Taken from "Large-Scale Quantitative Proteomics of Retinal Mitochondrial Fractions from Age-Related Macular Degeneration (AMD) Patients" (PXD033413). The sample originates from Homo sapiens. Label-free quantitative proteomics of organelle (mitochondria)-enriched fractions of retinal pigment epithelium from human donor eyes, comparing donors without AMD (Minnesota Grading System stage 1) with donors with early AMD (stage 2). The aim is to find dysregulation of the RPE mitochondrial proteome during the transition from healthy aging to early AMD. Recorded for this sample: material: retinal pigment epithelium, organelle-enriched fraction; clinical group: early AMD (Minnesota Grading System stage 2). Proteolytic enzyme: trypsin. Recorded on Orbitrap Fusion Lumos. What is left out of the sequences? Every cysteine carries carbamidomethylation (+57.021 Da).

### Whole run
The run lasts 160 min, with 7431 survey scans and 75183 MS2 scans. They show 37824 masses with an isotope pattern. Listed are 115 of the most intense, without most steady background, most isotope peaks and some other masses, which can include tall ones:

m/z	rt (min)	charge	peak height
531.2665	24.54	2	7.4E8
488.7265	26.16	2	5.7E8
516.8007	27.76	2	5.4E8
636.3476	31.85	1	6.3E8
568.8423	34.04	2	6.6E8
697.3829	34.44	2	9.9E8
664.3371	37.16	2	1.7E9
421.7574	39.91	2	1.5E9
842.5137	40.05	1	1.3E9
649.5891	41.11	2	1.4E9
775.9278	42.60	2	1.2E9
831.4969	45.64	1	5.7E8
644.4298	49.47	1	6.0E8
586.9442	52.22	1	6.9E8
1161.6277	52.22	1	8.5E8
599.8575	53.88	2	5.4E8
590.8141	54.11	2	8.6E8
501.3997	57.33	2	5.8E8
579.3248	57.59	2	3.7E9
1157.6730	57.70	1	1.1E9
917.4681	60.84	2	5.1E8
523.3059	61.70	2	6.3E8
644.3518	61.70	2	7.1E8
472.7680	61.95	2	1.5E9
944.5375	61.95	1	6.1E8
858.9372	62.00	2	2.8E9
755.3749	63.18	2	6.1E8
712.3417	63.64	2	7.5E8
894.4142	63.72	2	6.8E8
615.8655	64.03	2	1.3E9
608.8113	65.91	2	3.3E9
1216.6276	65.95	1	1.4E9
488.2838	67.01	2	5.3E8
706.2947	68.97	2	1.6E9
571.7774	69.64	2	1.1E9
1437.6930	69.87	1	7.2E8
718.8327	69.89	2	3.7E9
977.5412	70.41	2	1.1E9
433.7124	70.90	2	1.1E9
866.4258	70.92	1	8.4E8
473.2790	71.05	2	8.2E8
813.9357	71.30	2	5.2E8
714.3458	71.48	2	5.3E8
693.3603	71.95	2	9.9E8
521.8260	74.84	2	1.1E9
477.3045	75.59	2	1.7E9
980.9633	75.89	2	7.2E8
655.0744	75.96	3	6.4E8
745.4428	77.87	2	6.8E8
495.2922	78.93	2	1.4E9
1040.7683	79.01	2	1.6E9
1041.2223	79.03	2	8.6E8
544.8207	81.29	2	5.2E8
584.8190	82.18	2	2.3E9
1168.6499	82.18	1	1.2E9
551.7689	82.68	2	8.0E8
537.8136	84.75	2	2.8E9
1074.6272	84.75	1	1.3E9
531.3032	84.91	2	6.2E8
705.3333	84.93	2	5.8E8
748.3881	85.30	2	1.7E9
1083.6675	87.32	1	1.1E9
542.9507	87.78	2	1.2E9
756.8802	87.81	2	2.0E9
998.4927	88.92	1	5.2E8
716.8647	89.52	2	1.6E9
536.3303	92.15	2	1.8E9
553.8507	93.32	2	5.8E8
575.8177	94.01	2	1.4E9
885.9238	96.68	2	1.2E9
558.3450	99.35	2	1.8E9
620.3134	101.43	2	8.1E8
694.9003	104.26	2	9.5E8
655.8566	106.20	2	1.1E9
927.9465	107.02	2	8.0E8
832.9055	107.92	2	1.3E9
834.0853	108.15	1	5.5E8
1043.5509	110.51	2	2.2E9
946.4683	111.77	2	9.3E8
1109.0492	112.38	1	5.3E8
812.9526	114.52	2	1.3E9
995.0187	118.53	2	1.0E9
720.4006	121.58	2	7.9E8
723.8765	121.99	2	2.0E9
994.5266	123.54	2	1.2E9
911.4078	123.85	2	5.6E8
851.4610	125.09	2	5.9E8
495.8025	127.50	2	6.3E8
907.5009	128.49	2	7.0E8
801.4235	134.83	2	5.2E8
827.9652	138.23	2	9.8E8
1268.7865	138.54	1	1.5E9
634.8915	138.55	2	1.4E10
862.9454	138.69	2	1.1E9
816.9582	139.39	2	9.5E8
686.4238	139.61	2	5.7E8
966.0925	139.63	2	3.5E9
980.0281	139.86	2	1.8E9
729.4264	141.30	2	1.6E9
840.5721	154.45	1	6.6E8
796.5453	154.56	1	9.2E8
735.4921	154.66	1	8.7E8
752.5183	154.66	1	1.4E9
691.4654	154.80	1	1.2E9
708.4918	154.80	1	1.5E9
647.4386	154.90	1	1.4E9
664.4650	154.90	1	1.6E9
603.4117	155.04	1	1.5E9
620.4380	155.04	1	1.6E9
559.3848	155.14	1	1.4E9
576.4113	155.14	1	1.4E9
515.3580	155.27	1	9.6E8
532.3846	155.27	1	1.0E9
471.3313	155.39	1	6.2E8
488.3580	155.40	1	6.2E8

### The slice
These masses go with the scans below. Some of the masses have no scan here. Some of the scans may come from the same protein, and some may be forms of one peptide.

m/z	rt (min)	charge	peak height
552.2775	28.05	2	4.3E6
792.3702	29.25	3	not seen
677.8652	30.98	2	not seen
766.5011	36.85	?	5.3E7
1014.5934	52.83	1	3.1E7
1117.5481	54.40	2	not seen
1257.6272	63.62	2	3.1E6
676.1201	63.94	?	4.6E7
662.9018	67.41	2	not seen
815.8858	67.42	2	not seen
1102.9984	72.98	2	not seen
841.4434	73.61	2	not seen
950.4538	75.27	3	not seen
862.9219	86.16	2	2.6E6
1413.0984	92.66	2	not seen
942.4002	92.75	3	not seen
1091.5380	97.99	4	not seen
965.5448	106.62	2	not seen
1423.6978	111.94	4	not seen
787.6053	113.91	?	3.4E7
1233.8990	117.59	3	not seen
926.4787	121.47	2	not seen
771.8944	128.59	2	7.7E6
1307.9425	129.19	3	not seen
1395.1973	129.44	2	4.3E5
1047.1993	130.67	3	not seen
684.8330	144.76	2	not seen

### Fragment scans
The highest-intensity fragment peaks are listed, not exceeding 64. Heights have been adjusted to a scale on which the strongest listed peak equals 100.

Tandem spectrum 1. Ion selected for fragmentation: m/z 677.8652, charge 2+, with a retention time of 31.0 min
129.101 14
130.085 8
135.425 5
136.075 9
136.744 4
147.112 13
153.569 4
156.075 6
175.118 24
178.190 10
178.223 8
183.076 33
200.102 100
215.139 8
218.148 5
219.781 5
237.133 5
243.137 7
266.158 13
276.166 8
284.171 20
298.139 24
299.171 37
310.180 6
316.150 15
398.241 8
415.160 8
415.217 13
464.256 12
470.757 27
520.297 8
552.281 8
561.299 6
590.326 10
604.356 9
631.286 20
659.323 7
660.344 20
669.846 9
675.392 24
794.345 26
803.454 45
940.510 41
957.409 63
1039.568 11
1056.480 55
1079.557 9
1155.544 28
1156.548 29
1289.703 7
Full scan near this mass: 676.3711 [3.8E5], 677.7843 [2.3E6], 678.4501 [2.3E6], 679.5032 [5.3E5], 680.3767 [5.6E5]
Hits:
- DSIVHQAGMLKR	0.99
Source protein: Actin-related protein 2/3 complex subunit 2 (ARPC2, O15144)
Labelled peaks: [(175.118, "y1"), (604.356, "y5"), (675.392, "y6"), (803.454, "y7"), (940.510, "y8"), (470.757, "y8++"), (1039.568, "y9"), (520.297, "y9++"), (316.150, "b3"), (415.217, "b4"), (552.281, "b5"), (298.139, "b3-H2O")]
Apparently also in the isolation window: AQVVYYSEMHK (2+, m/z 677.83): y1 147.112, b2 200.102, y2 284.171, b3 299.171, b4 398.241, b5 561.299, y5 631.286, y6 794.345, y7 957.409, y8 1056.480, y9 1155.544

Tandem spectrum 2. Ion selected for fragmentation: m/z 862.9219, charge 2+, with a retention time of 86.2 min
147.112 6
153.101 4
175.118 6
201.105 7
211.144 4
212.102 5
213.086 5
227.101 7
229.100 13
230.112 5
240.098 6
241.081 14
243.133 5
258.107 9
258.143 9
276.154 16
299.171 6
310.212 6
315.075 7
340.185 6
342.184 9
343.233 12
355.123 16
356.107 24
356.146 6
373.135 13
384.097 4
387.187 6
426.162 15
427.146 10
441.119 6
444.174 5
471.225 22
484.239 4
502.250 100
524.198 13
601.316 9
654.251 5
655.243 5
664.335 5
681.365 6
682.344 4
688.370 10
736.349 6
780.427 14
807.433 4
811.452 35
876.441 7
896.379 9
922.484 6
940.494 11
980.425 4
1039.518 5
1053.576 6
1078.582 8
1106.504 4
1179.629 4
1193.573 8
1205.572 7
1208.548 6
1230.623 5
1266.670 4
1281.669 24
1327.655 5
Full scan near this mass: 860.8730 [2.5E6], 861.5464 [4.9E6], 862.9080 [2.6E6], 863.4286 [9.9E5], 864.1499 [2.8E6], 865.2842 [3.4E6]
Hits:
- QEDAPMIEPLVPEEK	0.99
Source protein: a variant or close relative of Band 4.1-like protein 3 (EPB41L3, Q9Y2J2)
Labelled peaks: [(147.112, "y1"), (276.154, "y2"), (502.250, "y4"), (601.316, "y5"), (811.452, "y7"), (940.494, "y8"), (1053.576, "y9"), (1281.669, "y11"), (258.107, "b2"), (373.135, "b3"), (444.174, "b4"), (258.143, "y2-H2O"), (387.187, "y3-H2O"), (484.239, "y4-H2O"), (922.484, "y8-H2O"), (240.098, "b2-H2O"), (241.081, "b2-NH3"), (355.123, "b3-H2O"), (356.107, "b3-NH3"), (426.162, "b4-H2O"), (427.146, "b4-NH3"), (524.198, "b5-NH3"), (654.251, "b6-H2O"), (896.379, "b8-H2O"), (1106.504, "b10-H2O"), (1205.572, "b11-H2O"), (230.112, "a2"), (201.105, "internal-PM-CO"), (211.144, "internal-PL"), (227.101, "internal-EP"), (229.100, "internal-PM"), (243.133, "internal-IE"), (310.212, "internal-PLV"), (340.185, "internal-IEP"), (342.184, "internal-PMI"), (356.146, "internal-PEE"), (471.225, "internal-PMIE"), (681.365, "internal-PMIEPL")]

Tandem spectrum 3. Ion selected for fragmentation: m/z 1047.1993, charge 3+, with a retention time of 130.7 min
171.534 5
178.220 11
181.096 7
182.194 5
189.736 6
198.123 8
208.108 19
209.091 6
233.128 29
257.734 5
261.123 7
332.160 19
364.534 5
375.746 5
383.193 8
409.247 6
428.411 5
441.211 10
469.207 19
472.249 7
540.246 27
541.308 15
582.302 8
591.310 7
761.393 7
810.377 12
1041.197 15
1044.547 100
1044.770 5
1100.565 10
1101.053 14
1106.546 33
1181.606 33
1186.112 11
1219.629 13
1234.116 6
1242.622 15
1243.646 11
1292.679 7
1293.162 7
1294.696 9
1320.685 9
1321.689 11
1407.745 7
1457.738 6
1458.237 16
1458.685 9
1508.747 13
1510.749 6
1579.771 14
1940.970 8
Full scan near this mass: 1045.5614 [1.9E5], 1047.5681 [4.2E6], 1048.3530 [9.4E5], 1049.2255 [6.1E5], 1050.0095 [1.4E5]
Hits:
- QPPYAVNGLSLTTSGMDLLHPSVGYPATPR	0.90
Source protein: Homeobox protein OTX2 (OTX2, P32243)
Labelled peaks: [(541.308, "y5"), (761.393, "y7"), (1044.547, "y10"), (1181.606, "y11"), (591.310, "y11++"), (1294.696, "y12"), (1100.565, "y21++"), (1242.622, "y24++"), (1457.738, "y28++"), (582.302, "y11-H2O++"), (1234.116, "y24-NH3++"), (208.108, "b2-H2O"), (209.091, "b2-NH3"), (469.207, "b4-NH3"), (540.246, "b5-NH3"), (810.377, "b8-NH3"), (1940.970, "b19-H2O"), (198.123, "a2"), (1041.197, "precursor-H2O+++"), (233.128, "internal-PY-CO"), (261.123, "internal-PY"), (332.160, "internal-PYA"), (1458.237, "y28++ M+1")]

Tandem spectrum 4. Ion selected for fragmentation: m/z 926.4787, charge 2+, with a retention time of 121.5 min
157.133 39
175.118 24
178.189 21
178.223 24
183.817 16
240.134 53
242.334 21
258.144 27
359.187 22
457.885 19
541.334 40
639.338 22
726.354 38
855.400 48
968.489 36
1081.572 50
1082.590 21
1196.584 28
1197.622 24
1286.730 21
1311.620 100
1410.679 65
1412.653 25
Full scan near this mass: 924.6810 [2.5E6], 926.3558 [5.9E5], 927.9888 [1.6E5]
Hits:
- AIEKVDDLLESYMGIR	0.99
Source protein: PDZ domain-containing protein GIPC1 (GIPC1, O14908)
Labelled peaks: [(175.118, "y1"), (639.338, "y5"), (726.354, "y6"), (855.400, "y7"), (968.489, "y8"), (1081.572, "y9"), (1196.584, "y10"), (1311.620, "y11"), (1410.679, "y12"), (541.334, "b5"), (157.133, "a2"), (240.134, "internal-EK-H2O"), (258.144, "internal-EK")]

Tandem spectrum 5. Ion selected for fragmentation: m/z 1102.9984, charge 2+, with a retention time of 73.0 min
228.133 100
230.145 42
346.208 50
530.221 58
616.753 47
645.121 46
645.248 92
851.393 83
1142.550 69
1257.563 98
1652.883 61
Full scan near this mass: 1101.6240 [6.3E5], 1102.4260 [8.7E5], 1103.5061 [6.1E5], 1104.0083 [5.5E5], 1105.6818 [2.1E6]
Hits:
- LNFNADCLDYKDQTSSWK	0.60
Source protein: Homeobox protein OTX2 (OTX2, P32243), if the peptide is right
Labelled peaks: [(851.393, "y7"), (1142.550, "y9"), (1257.563, "y10"), (228.133, "b2")]

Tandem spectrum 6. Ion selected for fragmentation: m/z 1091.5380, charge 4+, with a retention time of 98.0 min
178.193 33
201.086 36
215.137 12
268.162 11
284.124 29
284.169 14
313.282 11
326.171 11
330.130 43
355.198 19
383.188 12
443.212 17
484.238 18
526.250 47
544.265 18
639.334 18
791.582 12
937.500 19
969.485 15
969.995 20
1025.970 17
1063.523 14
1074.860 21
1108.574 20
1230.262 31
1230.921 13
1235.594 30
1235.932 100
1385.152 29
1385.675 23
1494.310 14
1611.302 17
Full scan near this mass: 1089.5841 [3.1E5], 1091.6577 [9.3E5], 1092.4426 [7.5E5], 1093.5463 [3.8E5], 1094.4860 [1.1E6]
Hits:
- AEEITIPADVTPEKVPTHIVDYSEAEQTDEELREEIHK with an M+2 precursor	0.60
Source protein: Mitochondrial Rho GTPase 2 (RHOT2, Q8IXI1), if the peptide is right
Labelled peaks: [(284.169, "y2"), (1611.302, "y27++"), (1235.594, "y32+++"), (201.086, "b2"), (330.130, "b3"), (443.212, "b4"), (544.265, "b5"), (526.250, "b5-H2O"), (639.334, "b6-H2O"), (284.124, "internal-PAD"), (355.198, "internal-PEK"), (383.188, "internal-PADV"), (484.238, "internal-PADVT"), (1235.932, "y32+++ M+1")]

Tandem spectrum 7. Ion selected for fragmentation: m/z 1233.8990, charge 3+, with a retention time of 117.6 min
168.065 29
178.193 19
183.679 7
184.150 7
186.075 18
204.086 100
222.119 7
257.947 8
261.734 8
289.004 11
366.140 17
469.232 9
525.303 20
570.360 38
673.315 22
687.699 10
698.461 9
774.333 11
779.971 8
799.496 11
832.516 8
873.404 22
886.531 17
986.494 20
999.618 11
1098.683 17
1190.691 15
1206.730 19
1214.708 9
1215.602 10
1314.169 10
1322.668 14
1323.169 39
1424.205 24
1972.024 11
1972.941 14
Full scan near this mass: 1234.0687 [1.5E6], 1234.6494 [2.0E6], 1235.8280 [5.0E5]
Hits:
- TSQEN(+1054.37)ISFETMYDVLSTKPVLNK with an M+1 precursor	0.90
Source protein: Acid ceramidase (ASAH1, Q13510)
Labelled peaks: [(570.360, "y5"), (698.461, "y6"), (799.496, "y7"), (886.531, "y8"), (999.618, "y9"), (1098.683, "y10"), (1972.024, "y17"), (986.494, "y17++"), (673.315, "b6"), (168.065, "HexNAc-2H2O oxonium"), (186.075, "HexNAc-H2O oxonium"), (204.086, "HexNAc oxonium"), (366.140, "HexHexNAc oxonium"), (1322.668, "Y0++"), (1424.205, "Y1++"), (1323.169, "Y0++ M+1")]

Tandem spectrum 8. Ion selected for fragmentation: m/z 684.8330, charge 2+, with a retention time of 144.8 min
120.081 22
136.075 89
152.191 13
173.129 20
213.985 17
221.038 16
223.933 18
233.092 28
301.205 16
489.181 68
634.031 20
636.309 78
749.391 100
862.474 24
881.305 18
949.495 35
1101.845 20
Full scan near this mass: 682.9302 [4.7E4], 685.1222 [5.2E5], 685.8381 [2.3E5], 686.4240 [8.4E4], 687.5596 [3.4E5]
Hits:
- GTPMHPKERCR	0.60
Source protein: Membrane metallo-endopeptidase-like 1 (MMEL1, Q495T6), if the peptide is right
Labelled peaks: [(749.391, "b7")]

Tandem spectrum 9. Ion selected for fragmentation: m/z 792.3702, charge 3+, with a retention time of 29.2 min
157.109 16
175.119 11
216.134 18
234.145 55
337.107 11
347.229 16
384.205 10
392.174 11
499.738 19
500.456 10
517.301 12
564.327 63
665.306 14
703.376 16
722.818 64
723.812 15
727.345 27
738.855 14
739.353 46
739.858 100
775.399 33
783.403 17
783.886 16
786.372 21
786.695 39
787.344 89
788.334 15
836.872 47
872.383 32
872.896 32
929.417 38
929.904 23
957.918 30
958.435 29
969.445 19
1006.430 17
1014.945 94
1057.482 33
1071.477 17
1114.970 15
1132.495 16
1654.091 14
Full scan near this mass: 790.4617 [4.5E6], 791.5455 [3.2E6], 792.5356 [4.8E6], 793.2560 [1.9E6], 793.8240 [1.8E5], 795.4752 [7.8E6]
Hits:
- RQAQQDRDEMADEVANGNLSK	0.99
Source protein: Myosin-14 (MYH14, Q7Z406)
Labelled peaks: [(234.145, "y2"), (347.229, "y3"), (703.376, "y7"), (727.345, "b6"), (499.738, "b8++"), (665.306, "b11++"), (722.818, "b12++"), (787.344, "b13++"), (836.872, "b14++"), (872.383, "b15++"), (929.417, "b16++"), (957.918, "b17++"), (1014.945, "b18++"), (1071.477, "b19++"), (216.134, "y2-H2O"), (1006.430, "b18-NH3++"), (786.372, "precursor-H2O+++"), (786.695, "precursor-NH3+++")]

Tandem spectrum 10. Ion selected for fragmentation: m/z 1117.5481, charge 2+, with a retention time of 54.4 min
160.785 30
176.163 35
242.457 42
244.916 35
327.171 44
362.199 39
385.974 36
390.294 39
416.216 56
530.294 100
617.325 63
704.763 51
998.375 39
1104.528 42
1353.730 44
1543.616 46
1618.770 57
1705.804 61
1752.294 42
Hits:
- LSSQISAGEEKWN(+0.98)SVSPASAGK	0.75
Source protein: Protein LYRIC (MTDH, Q86UE4), if the peptide is right
Labelled peaks: [(362.199, "y4"), (530.294, "y6"), (617.325, "y7"), (1104.528, "y11"), (1618.770, "y16"), (1705.804, "y17"), (416.216, "b4")]

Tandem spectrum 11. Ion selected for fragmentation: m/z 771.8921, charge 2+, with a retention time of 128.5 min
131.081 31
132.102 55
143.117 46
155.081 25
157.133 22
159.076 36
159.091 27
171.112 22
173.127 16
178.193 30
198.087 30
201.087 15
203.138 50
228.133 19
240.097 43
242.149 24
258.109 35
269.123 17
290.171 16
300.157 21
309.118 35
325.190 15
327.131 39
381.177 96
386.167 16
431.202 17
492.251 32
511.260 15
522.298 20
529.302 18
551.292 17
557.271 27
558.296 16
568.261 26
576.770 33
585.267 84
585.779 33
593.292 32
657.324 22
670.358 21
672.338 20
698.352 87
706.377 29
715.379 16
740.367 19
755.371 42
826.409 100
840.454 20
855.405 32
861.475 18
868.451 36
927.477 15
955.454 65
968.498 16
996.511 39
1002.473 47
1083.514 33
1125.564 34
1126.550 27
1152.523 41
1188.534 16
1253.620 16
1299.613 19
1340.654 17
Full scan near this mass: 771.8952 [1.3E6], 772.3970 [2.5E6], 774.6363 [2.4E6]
Hits:
- GLPGPEGFLQEQSAI	0.99
Source protein: Transmembrane protein 98 (TMEM98, Q9Y2Y6)
Labelled peaks: [(132.102, "y1"), (203.138, "y2"), (290.171, "y3"), (171.112, "b2"), (325.190, "b4"), (551.292, "b6"), (755.371, "b8"), (868.451, "b9"), (996.511, "b10"), (1125.564, "b11"), (1253.620, "b12"), (1340.654, "b13"), (657.324, "y6-H2O"), (143.117, "a2"), (381.177, "internal-PGPE"), (386.167, "internal-QEQ"), (585.267, "internal-PGPEGF"), (672.338, "internal-PEGFLQ")]

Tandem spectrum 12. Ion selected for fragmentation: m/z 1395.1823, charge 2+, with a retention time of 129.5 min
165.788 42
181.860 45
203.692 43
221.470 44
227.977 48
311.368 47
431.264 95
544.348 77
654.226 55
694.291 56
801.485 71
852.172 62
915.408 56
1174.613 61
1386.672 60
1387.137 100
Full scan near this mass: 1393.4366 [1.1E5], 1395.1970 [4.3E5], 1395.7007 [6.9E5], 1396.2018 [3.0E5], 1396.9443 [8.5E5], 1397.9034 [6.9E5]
Hits:
- ITNDAREDEMEENLTQVGSILGNLK	0.60
Source protein: Synaptosomal-associated protein 23 (SNAP23, O00161), if the peptide is right
Labelled peaks: [(431.264, "y4"), (544.348, "y5"), (801.485, "y8"), (915.408, "b8"), (1386.672, "precursor-NH3++")]

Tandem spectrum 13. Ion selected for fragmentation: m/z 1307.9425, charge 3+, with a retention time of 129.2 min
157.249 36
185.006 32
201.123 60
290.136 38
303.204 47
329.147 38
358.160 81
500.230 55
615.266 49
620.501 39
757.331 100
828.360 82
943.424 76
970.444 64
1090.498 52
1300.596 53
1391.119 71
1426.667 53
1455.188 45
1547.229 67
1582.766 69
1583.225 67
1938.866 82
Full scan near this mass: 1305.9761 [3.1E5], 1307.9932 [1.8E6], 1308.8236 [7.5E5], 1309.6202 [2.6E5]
Hits: unassigned
Several fragments fit a peptide of similar m/z: DLEAADAAALQAGNGEEEILPHCNLQVFTYTCDVGK (3+, m/z 1307.27): y3 303.204, b3 358.160, b6 615.266, b8 757.331, y8 943.424

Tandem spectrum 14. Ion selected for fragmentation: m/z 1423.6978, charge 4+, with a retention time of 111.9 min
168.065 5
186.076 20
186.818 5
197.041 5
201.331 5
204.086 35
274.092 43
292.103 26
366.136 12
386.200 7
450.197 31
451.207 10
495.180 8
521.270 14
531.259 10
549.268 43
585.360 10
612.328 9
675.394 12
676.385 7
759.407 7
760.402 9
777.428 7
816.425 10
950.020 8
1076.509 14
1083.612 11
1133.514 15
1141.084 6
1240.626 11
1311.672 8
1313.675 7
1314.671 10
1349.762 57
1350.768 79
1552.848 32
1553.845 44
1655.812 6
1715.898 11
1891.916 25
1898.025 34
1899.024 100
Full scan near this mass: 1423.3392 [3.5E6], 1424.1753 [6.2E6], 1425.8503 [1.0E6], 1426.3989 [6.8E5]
Hits: not identified

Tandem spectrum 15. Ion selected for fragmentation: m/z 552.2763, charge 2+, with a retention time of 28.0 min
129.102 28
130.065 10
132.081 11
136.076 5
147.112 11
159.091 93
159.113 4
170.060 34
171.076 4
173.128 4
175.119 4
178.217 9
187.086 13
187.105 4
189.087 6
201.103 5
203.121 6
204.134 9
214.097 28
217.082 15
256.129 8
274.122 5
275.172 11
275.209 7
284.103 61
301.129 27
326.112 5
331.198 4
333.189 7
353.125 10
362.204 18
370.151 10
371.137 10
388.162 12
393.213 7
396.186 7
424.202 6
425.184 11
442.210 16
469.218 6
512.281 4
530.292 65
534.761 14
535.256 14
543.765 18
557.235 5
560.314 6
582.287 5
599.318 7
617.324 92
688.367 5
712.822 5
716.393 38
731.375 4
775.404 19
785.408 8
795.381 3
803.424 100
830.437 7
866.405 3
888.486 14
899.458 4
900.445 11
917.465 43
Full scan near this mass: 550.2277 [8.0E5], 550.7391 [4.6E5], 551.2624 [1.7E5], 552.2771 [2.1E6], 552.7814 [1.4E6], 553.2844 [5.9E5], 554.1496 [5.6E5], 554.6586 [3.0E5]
Hits:
- WNSVSPASAGK	0.99
Source protein: Protein LYRIC (MTDH, Q86UE4)
Labelled peaks: [(147.112, "y1"), (204.134, "y2"), (275.172, "y3"), (362.204, "y4"), (530.292, "y6"), (617.324, "y7"), (716.393, "y8"), (803.424, "y9"), (917.465, "y10"), (301.129, "b2"), (388.162, "b3"), (129.102, "y1-H2O"), (187.105, "y2-NH3"), (512.281, "y6-H2O"), (599.318, "y7-H2O"), (785.408, "y9-H2O"), (393.213, "y9-H2O++"), (899.458, "y10-H2O"), (900.445, "y10-NH3"), (284.103, "b2-NH3"), (370.151, "b3-H2O"), (371.137, "b3-NH3"), (469.218, "b4-H2O"), (557.235, "b5-NH3"), (543.765, "precursor-NH3++"), (256.129, "internal-SPA"), (159.091, "imm. W")]

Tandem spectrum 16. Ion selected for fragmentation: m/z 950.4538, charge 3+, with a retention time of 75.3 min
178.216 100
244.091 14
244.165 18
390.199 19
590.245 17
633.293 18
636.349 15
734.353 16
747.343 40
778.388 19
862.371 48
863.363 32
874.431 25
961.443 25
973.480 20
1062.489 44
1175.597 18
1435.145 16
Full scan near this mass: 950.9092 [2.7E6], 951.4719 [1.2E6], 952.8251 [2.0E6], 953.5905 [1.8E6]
Hits:
- SGKGDSTLQVSSGLNENLTVN(+0.98)GGGWNEK	0.90
Source protein: Protein LYRIC (MTDH, Q86UE4)
Labelled peaks: [(390.199, "y3"), (747.343, "y7"), (862.371, "y8"), (961.443, "y9"), (1062.489, "y10"), (633.293, "b7"), (874.431, "b9"), (244.091, "internal-NE")]

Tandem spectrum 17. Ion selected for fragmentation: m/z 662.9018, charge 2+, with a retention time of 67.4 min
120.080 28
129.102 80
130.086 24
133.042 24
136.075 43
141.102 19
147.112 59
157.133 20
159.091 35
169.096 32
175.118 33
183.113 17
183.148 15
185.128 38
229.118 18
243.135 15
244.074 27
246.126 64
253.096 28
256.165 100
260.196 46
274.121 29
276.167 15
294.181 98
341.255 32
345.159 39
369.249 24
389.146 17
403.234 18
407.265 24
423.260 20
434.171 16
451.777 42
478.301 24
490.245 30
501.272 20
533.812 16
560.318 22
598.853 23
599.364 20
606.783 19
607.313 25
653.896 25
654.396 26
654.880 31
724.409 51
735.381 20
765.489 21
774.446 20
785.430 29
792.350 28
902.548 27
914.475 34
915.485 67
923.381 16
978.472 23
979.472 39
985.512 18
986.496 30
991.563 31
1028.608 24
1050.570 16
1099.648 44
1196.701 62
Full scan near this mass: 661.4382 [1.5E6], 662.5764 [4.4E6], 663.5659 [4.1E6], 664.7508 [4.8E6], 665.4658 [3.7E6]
Hits:
- KPALELLHYLK	0.99
Source protein: Small ribosomal subunit protein mS29 (DAP3, P51398)
Labelled peaks: [(147.112, "y1"), (260.196, "y2"), (423.260, "y3"), (560.318, "y4"), (1028.608, "y8"), (1099.648, "y9"), (1196.701, "y10"), (598.853, "y10++"), (765.489, "b7"), (902.548, "b8"), (451.777, "b8++"), (129.102, "y1-H2O"), (130.086, "y1-NH3"), (653.896, "precursor-H2O++"), (136.075, "imm. Y"), (654.396, "precursor-H2O++ M+1")]

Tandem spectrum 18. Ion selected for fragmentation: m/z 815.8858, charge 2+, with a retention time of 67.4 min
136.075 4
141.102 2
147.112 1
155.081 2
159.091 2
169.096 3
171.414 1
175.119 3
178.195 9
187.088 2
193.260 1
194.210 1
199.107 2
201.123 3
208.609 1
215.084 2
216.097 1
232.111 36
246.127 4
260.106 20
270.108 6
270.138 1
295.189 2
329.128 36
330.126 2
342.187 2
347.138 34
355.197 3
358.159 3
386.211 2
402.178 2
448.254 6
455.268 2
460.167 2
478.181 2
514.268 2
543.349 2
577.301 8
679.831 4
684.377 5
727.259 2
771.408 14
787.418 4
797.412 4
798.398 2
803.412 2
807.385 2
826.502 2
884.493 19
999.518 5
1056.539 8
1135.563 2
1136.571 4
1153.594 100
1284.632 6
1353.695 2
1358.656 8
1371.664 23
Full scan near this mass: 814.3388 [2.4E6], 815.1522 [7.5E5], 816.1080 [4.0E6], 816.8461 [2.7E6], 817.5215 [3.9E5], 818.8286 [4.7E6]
Hits:
- CVSMPGDISGLQGGPR	0.99
Source protein: Patatin-like phospholipase domain-containing protein 6 (PNPLA6, Q8IY17)
Labelled peaks: [(175.119, "y1"), (386.211, "y4"), (514.268, "y5"), (684.377, "y7"), (771.408, "y8"), (884.493, "y9"), (999.518, "y10"), (1056.539, "y11"), (1153.594, "y12"), (577.301, "y12++"), (1284.632, "y13"), (1371.664, "y14"), (260.106, "b2"), (347.138, "b3"), (478.181, "b4"), (1136.571, "y12-NH3"), (329.128, "b3-H2O"), (460.167, "b4-H2O"), (232.111, "a2"), (155.081, "internal-PG"), (201.123, "internal-IS"), (270.108, "internal-PGD")]

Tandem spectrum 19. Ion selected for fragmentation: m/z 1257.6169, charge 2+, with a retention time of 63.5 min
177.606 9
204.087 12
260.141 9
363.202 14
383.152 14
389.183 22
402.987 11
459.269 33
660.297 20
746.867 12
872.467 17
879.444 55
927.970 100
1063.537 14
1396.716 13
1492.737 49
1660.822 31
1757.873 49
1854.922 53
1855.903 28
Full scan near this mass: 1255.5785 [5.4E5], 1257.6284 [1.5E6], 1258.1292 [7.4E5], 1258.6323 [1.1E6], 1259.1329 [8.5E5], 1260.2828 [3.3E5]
Hits:
- MKEPSSPPPAPTSSTFGLQDGNLR	0.90
Source protein: MICOS complex subunit MIC25 (CHCHD6, Q9BRQ6)
Labelled peaks: [(459.269, "y4"), (872.467, "y8"), (1492.737, "y14"), (746.867, "y14++"), (1660.822, "y16"), (1757.873, "y17"), (879.444, "y17++"), (1854.922, "y18"), (927.970, "y18++"), (1063.537, "y21++"), (260.141, "b2"), (389.183, "b3"), (660.297, "b6"), (363.202, "internal-PPPA")]

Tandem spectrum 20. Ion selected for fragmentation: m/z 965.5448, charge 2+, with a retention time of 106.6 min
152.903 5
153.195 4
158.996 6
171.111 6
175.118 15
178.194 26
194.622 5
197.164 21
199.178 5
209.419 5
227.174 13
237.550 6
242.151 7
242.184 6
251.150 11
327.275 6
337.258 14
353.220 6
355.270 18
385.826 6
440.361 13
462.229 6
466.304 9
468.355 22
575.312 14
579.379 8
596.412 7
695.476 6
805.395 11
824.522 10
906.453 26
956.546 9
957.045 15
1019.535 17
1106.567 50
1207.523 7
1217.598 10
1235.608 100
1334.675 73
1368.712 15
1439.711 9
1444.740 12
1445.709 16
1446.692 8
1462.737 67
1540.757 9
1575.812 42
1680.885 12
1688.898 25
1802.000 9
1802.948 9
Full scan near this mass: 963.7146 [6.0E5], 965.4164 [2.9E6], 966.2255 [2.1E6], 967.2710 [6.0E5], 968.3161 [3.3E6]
Hits:
- KLLLQVESLTTELSAER	0.99
Source protein: Myosin-14 (MYH14, Q7Z406)
Labelled peaks: [(175.118, "y1"), (462.229, "y4"), (575.312, "y5"), (805.395, "y7"), (906.453, "y8"), (1019.535, "y9"), (1106.567, "y10"), (1235.608, "y11"), (1334.675, "y12"), (1462.737, "y13"), (1575.812, "y14"), (1688.898, "y15"), (1802.000, "y16"), (242.184, "b2"), (355.270, "b3"), (468.355, "b4"), (596.412, "b5"), (695.476, "b6"), (824.522, "b7"), (1217.598, "y11-H2O"), (1444.740, "y13-H2O"), (1445.709, "y13-NH3"), (337.258, "b3-H2O"), (579.379, "b5-NH3"), (327.275, "a3"), (440.361, "a4"), (956.546, "precursor-H2O++"), (199.178, "internal-LL-CO"), (227.174, "internal-LL"), (242.151, "internal-LQ"), (957.045, "precursor-H2O++ M+1")]

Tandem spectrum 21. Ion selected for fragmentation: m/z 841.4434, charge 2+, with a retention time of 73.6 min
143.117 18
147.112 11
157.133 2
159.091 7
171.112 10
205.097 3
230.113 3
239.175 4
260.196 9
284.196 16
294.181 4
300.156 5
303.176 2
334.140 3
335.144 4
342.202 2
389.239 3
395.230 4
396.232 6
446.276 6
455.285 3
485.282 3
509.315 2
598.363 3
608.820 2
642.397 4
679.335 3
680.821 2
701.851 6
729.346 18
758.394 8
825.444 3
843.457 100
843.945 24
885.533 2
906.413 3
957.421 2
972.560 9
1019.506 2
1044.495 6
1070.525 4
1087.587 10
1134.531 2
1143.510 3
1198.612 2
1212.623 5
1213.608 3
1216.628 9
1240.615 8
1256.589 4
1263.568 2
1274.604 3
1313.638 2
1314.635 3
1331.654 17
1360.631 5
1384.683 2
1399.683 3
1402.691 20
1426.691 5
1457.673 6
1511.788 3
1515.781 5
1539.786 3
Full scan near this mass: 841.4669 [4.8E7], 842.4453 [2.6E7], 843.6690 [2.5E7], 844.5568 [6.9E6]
Hits: not identified

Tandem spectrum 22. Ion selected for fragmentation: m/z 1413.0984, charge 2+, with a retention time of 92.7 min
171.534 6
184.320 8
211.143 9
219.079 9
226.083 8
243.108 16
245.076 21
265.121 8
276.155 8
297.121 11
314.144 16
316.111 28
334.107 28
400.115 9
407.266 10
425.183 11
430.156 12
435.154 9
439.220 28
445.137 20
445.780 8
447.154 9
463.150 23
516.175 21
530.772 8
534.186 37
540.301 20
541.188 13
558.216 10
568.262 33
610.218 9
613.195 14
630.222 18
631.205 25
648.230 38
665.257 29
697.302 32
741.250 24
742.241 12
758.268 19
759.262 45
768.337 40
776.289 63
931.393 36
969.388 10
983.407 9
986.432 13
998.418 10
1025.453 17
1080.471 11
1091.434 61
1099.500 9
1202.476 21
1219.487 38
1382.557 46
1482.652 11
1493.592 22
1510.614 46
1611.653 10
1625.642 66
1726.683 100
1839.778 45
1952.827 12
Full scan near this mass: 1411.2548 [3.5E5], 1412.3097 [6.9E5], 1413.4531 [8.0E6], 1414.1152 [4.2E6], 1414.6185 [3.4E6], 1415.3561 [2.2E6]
Hits:
- SMDEANQPLLTDQYQCYAEEYEK	0.99
Source protein: 5,6-dihydroxyindole-2-carboxylic acid oxidase (TYRP1, P17643)
Labelled peaks: [(276.155, "y2"), (439.220, "y3"), (568.262, "y4"), (697.302, "y5"), (768.337, "y6"), (931.393, "y7"), (1091.434, "y8"), (1219.487, "y9"), (1382.557, "y10"), (1510.614, "y11"), (1625.642, "y12"), (1726.683, "y13"), (1839.778, "y14"), (1025.453, "y16++"), (219.079, "b2"), (334.107, "b3"), (463.150, "b4"), (534.186, "b5"), (648.230, "b6"), (776.289, "b7"), (986.432, "b9"), (1099.500, "b10"), (1202.476, "y9-NH3"), (1493.592, "y11-NH3"), (1080.471, "y17-H2O++"), (445.137, "b4-H2O"), (516.175, "b5-H2O"), (630.222, "b6-H2O"), (631.205, "b6-NH3"), (758.268, "b7-H2O"), (759.262, "b7-NH3"), (969.388, "b9-NH3"), (435.154, "a4"), (211.143, "internal-PL"), (243.108, "internal-NQ"), (245.076, "internal-DE"), (314.144, "internal-ANQ"), (316.111, "internal-DEA"), (430.156, "internal-DEAN"), (447.154, "internal-MDEA"), (540.301, "internal-PLLTD")]

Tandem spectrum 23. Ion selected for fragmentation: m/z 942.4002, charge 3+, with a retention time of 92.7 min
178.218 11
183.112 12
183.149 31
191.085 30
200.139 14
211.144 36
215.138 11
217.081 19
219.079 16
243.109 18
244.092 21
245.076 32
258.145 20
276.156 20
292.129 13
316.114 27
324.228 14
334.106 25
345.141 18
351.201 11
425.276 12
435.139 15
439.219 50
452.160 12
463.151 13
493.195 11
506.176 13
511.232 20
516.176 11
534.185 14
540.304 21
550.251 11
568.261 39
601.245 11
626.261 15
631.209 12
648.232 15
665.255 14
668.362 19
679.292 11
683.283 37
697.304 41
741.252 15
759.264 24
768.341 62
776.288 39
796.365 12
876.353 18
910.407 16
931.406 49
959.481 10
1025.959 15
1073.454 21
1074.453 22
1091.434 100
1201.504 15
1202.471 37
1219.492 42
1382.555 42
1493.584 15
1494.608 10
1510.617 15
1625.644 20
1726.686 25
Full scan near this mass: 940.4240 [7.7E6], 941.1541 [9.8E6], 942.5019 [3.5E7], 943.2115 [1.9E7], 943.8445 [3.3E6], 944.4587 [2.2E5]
The same neutral mass as scan 22, at another charge and at about the same time. Recurring here: that scan's y6, y7, y8, y9, y10, y11, y12 and y13.
Hits:
- SMDEANQPLLTDQYQCYAEEYEK	0.99
Source protein: 5,6-dihydroxyindole-2-carboxylic acid oxidase (TYRP1, P17643)
Labelled peaks: [(276.156, "y2"), (439.219, "y3"), (568.261, "y4"), (697.304, "y5"), (768.341, "y6"), (931.406, "y7"), (1091.434, "y8"), (1219.492, "y9"), (1382.555, "y10"), (1510.617, "y11"), (1625.644, "y12"), (1726.686, "y13"), (219.079, "b2"), (334.106, "b3"), (463.151, "b4"), (534.185, "b5"), (648.232, "b6"), (776.288, "b7"), (258.145, "y2-H2O"), (550.251, "y4-H2O"), (679.292, "y5-H2O"), (1202.471, "y9-NH3"), (601.245, "y9-H2O++"), (1493.584, "y11-NH3"), (516.176, "b5-H2O"), (631.209, "b6-NH3"), (759.264, "b7-NH3"), (191.085, "a2"), (183.149, "internal-PL-CO"), (211.144, "internal-PL"), (215.138, "internal-LT"), (217.081, "internal-TD"), (243.109, "internal-NQ"), (244.092, "internal-DQ"), (245.076, "internal-DE"), (292.129, "internal-QY"), (316.114, "internal-DEA"), (324.228, "internal-PLL"), (345.141, "internal-TDQ"), (425.276, "internal-PLLT"), (452.160, "internal-YQC"), (493.195, "internal-YAEE"), (540.304, "internal-PLLTD"), (668.362, "internal-PLLTDQ")]

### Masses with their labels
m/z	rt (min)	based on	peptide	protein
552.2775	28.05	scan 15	WNSVSPASAGK	MTDH
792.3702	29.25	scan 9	RQAQQDRDEMADEVANGNLSK	MYH14
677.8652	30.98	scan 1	DSIVHQAGMLKR	ARPC2
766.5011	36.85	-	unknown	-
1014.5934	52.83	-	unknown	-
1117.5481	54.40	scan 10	LSSQISAGEEKWN(+0.98)SVSPASAGK (uncertain)	MTDH, if the peptide is right
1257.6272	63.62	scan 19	MKEPSSPPPAPTSSTFGLQDGNLR	CHCHD6
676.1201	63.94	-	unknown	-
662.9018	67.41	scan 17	KPALELLHYLK	DAP3
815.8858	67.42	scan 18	CVSMPGDISGLQGGPR	PNPLA6
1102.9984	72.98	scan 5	LNFNADCLDYKDQTSSWK (uncertain)	OTX2, if the peptide is right
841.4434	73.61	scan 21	unknown	-
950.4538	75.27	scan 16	SGKGDSTLQVSSGLNENLTVN(+0.98)GGGWNEK	MTDH
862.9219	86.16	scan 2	QEDAPMIEPLVPEEK	a variant or close relative of EPB41L3
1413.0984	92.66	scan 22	SMDEANQPLLTDQYQCYAEEYEK	TYRP1
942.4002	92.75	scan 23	SMDEANQPLLTDQYQCYAEEYEK	TYRP1
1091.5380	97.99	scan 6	AEEITIPADVTPEKVPTHIVDYSEAEQTDEELREEIHK with an M+2 precursor (uncertain)	RHOT2, if the peptide is right
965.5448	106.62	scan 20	KLLLQVESLTTELSAER	MYH14
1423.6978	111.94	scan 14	unknown	-
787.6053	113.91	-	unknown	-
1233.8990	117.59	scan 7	TSQEN(+1054.37)ISFETMYDVLSTKPVLNK with an M+1 precursor	ASAH1
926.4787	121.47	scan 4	AIEKVDDLLESYMGIR	GIPC1
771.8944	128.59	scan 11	GLPGPEGFLQEQSAI	TMEM98
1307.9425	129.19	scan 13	unknown	-
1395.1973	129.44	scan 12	ITNDAREDEMEENLTQVGSILGNLK (uncertain)	SNAP23, if the peptide is right
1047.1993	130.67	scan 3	QPPYAVNGLSLTTSGMDLLHPSVGYPATPR	OTX2
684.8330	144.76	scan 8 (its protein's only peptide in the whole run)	GTPMHPKERCR (uncertain)	MMEL1, if the peptide is right (rests on one peptide)

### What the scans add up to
- Scans 9 and 20: 2 peptides of Myosin-14 (MYH14, Q7Z406). These scans cover residues 1721-1741 and 1778-1794 of its 1995 residues.
- Scans 15 and 16: 2 peptides of Protein LYRIC (MTDH, Q86UE4). These scans cover residues 262-289 and 304-314 of its 582 residues. Scan 10 may belong here too.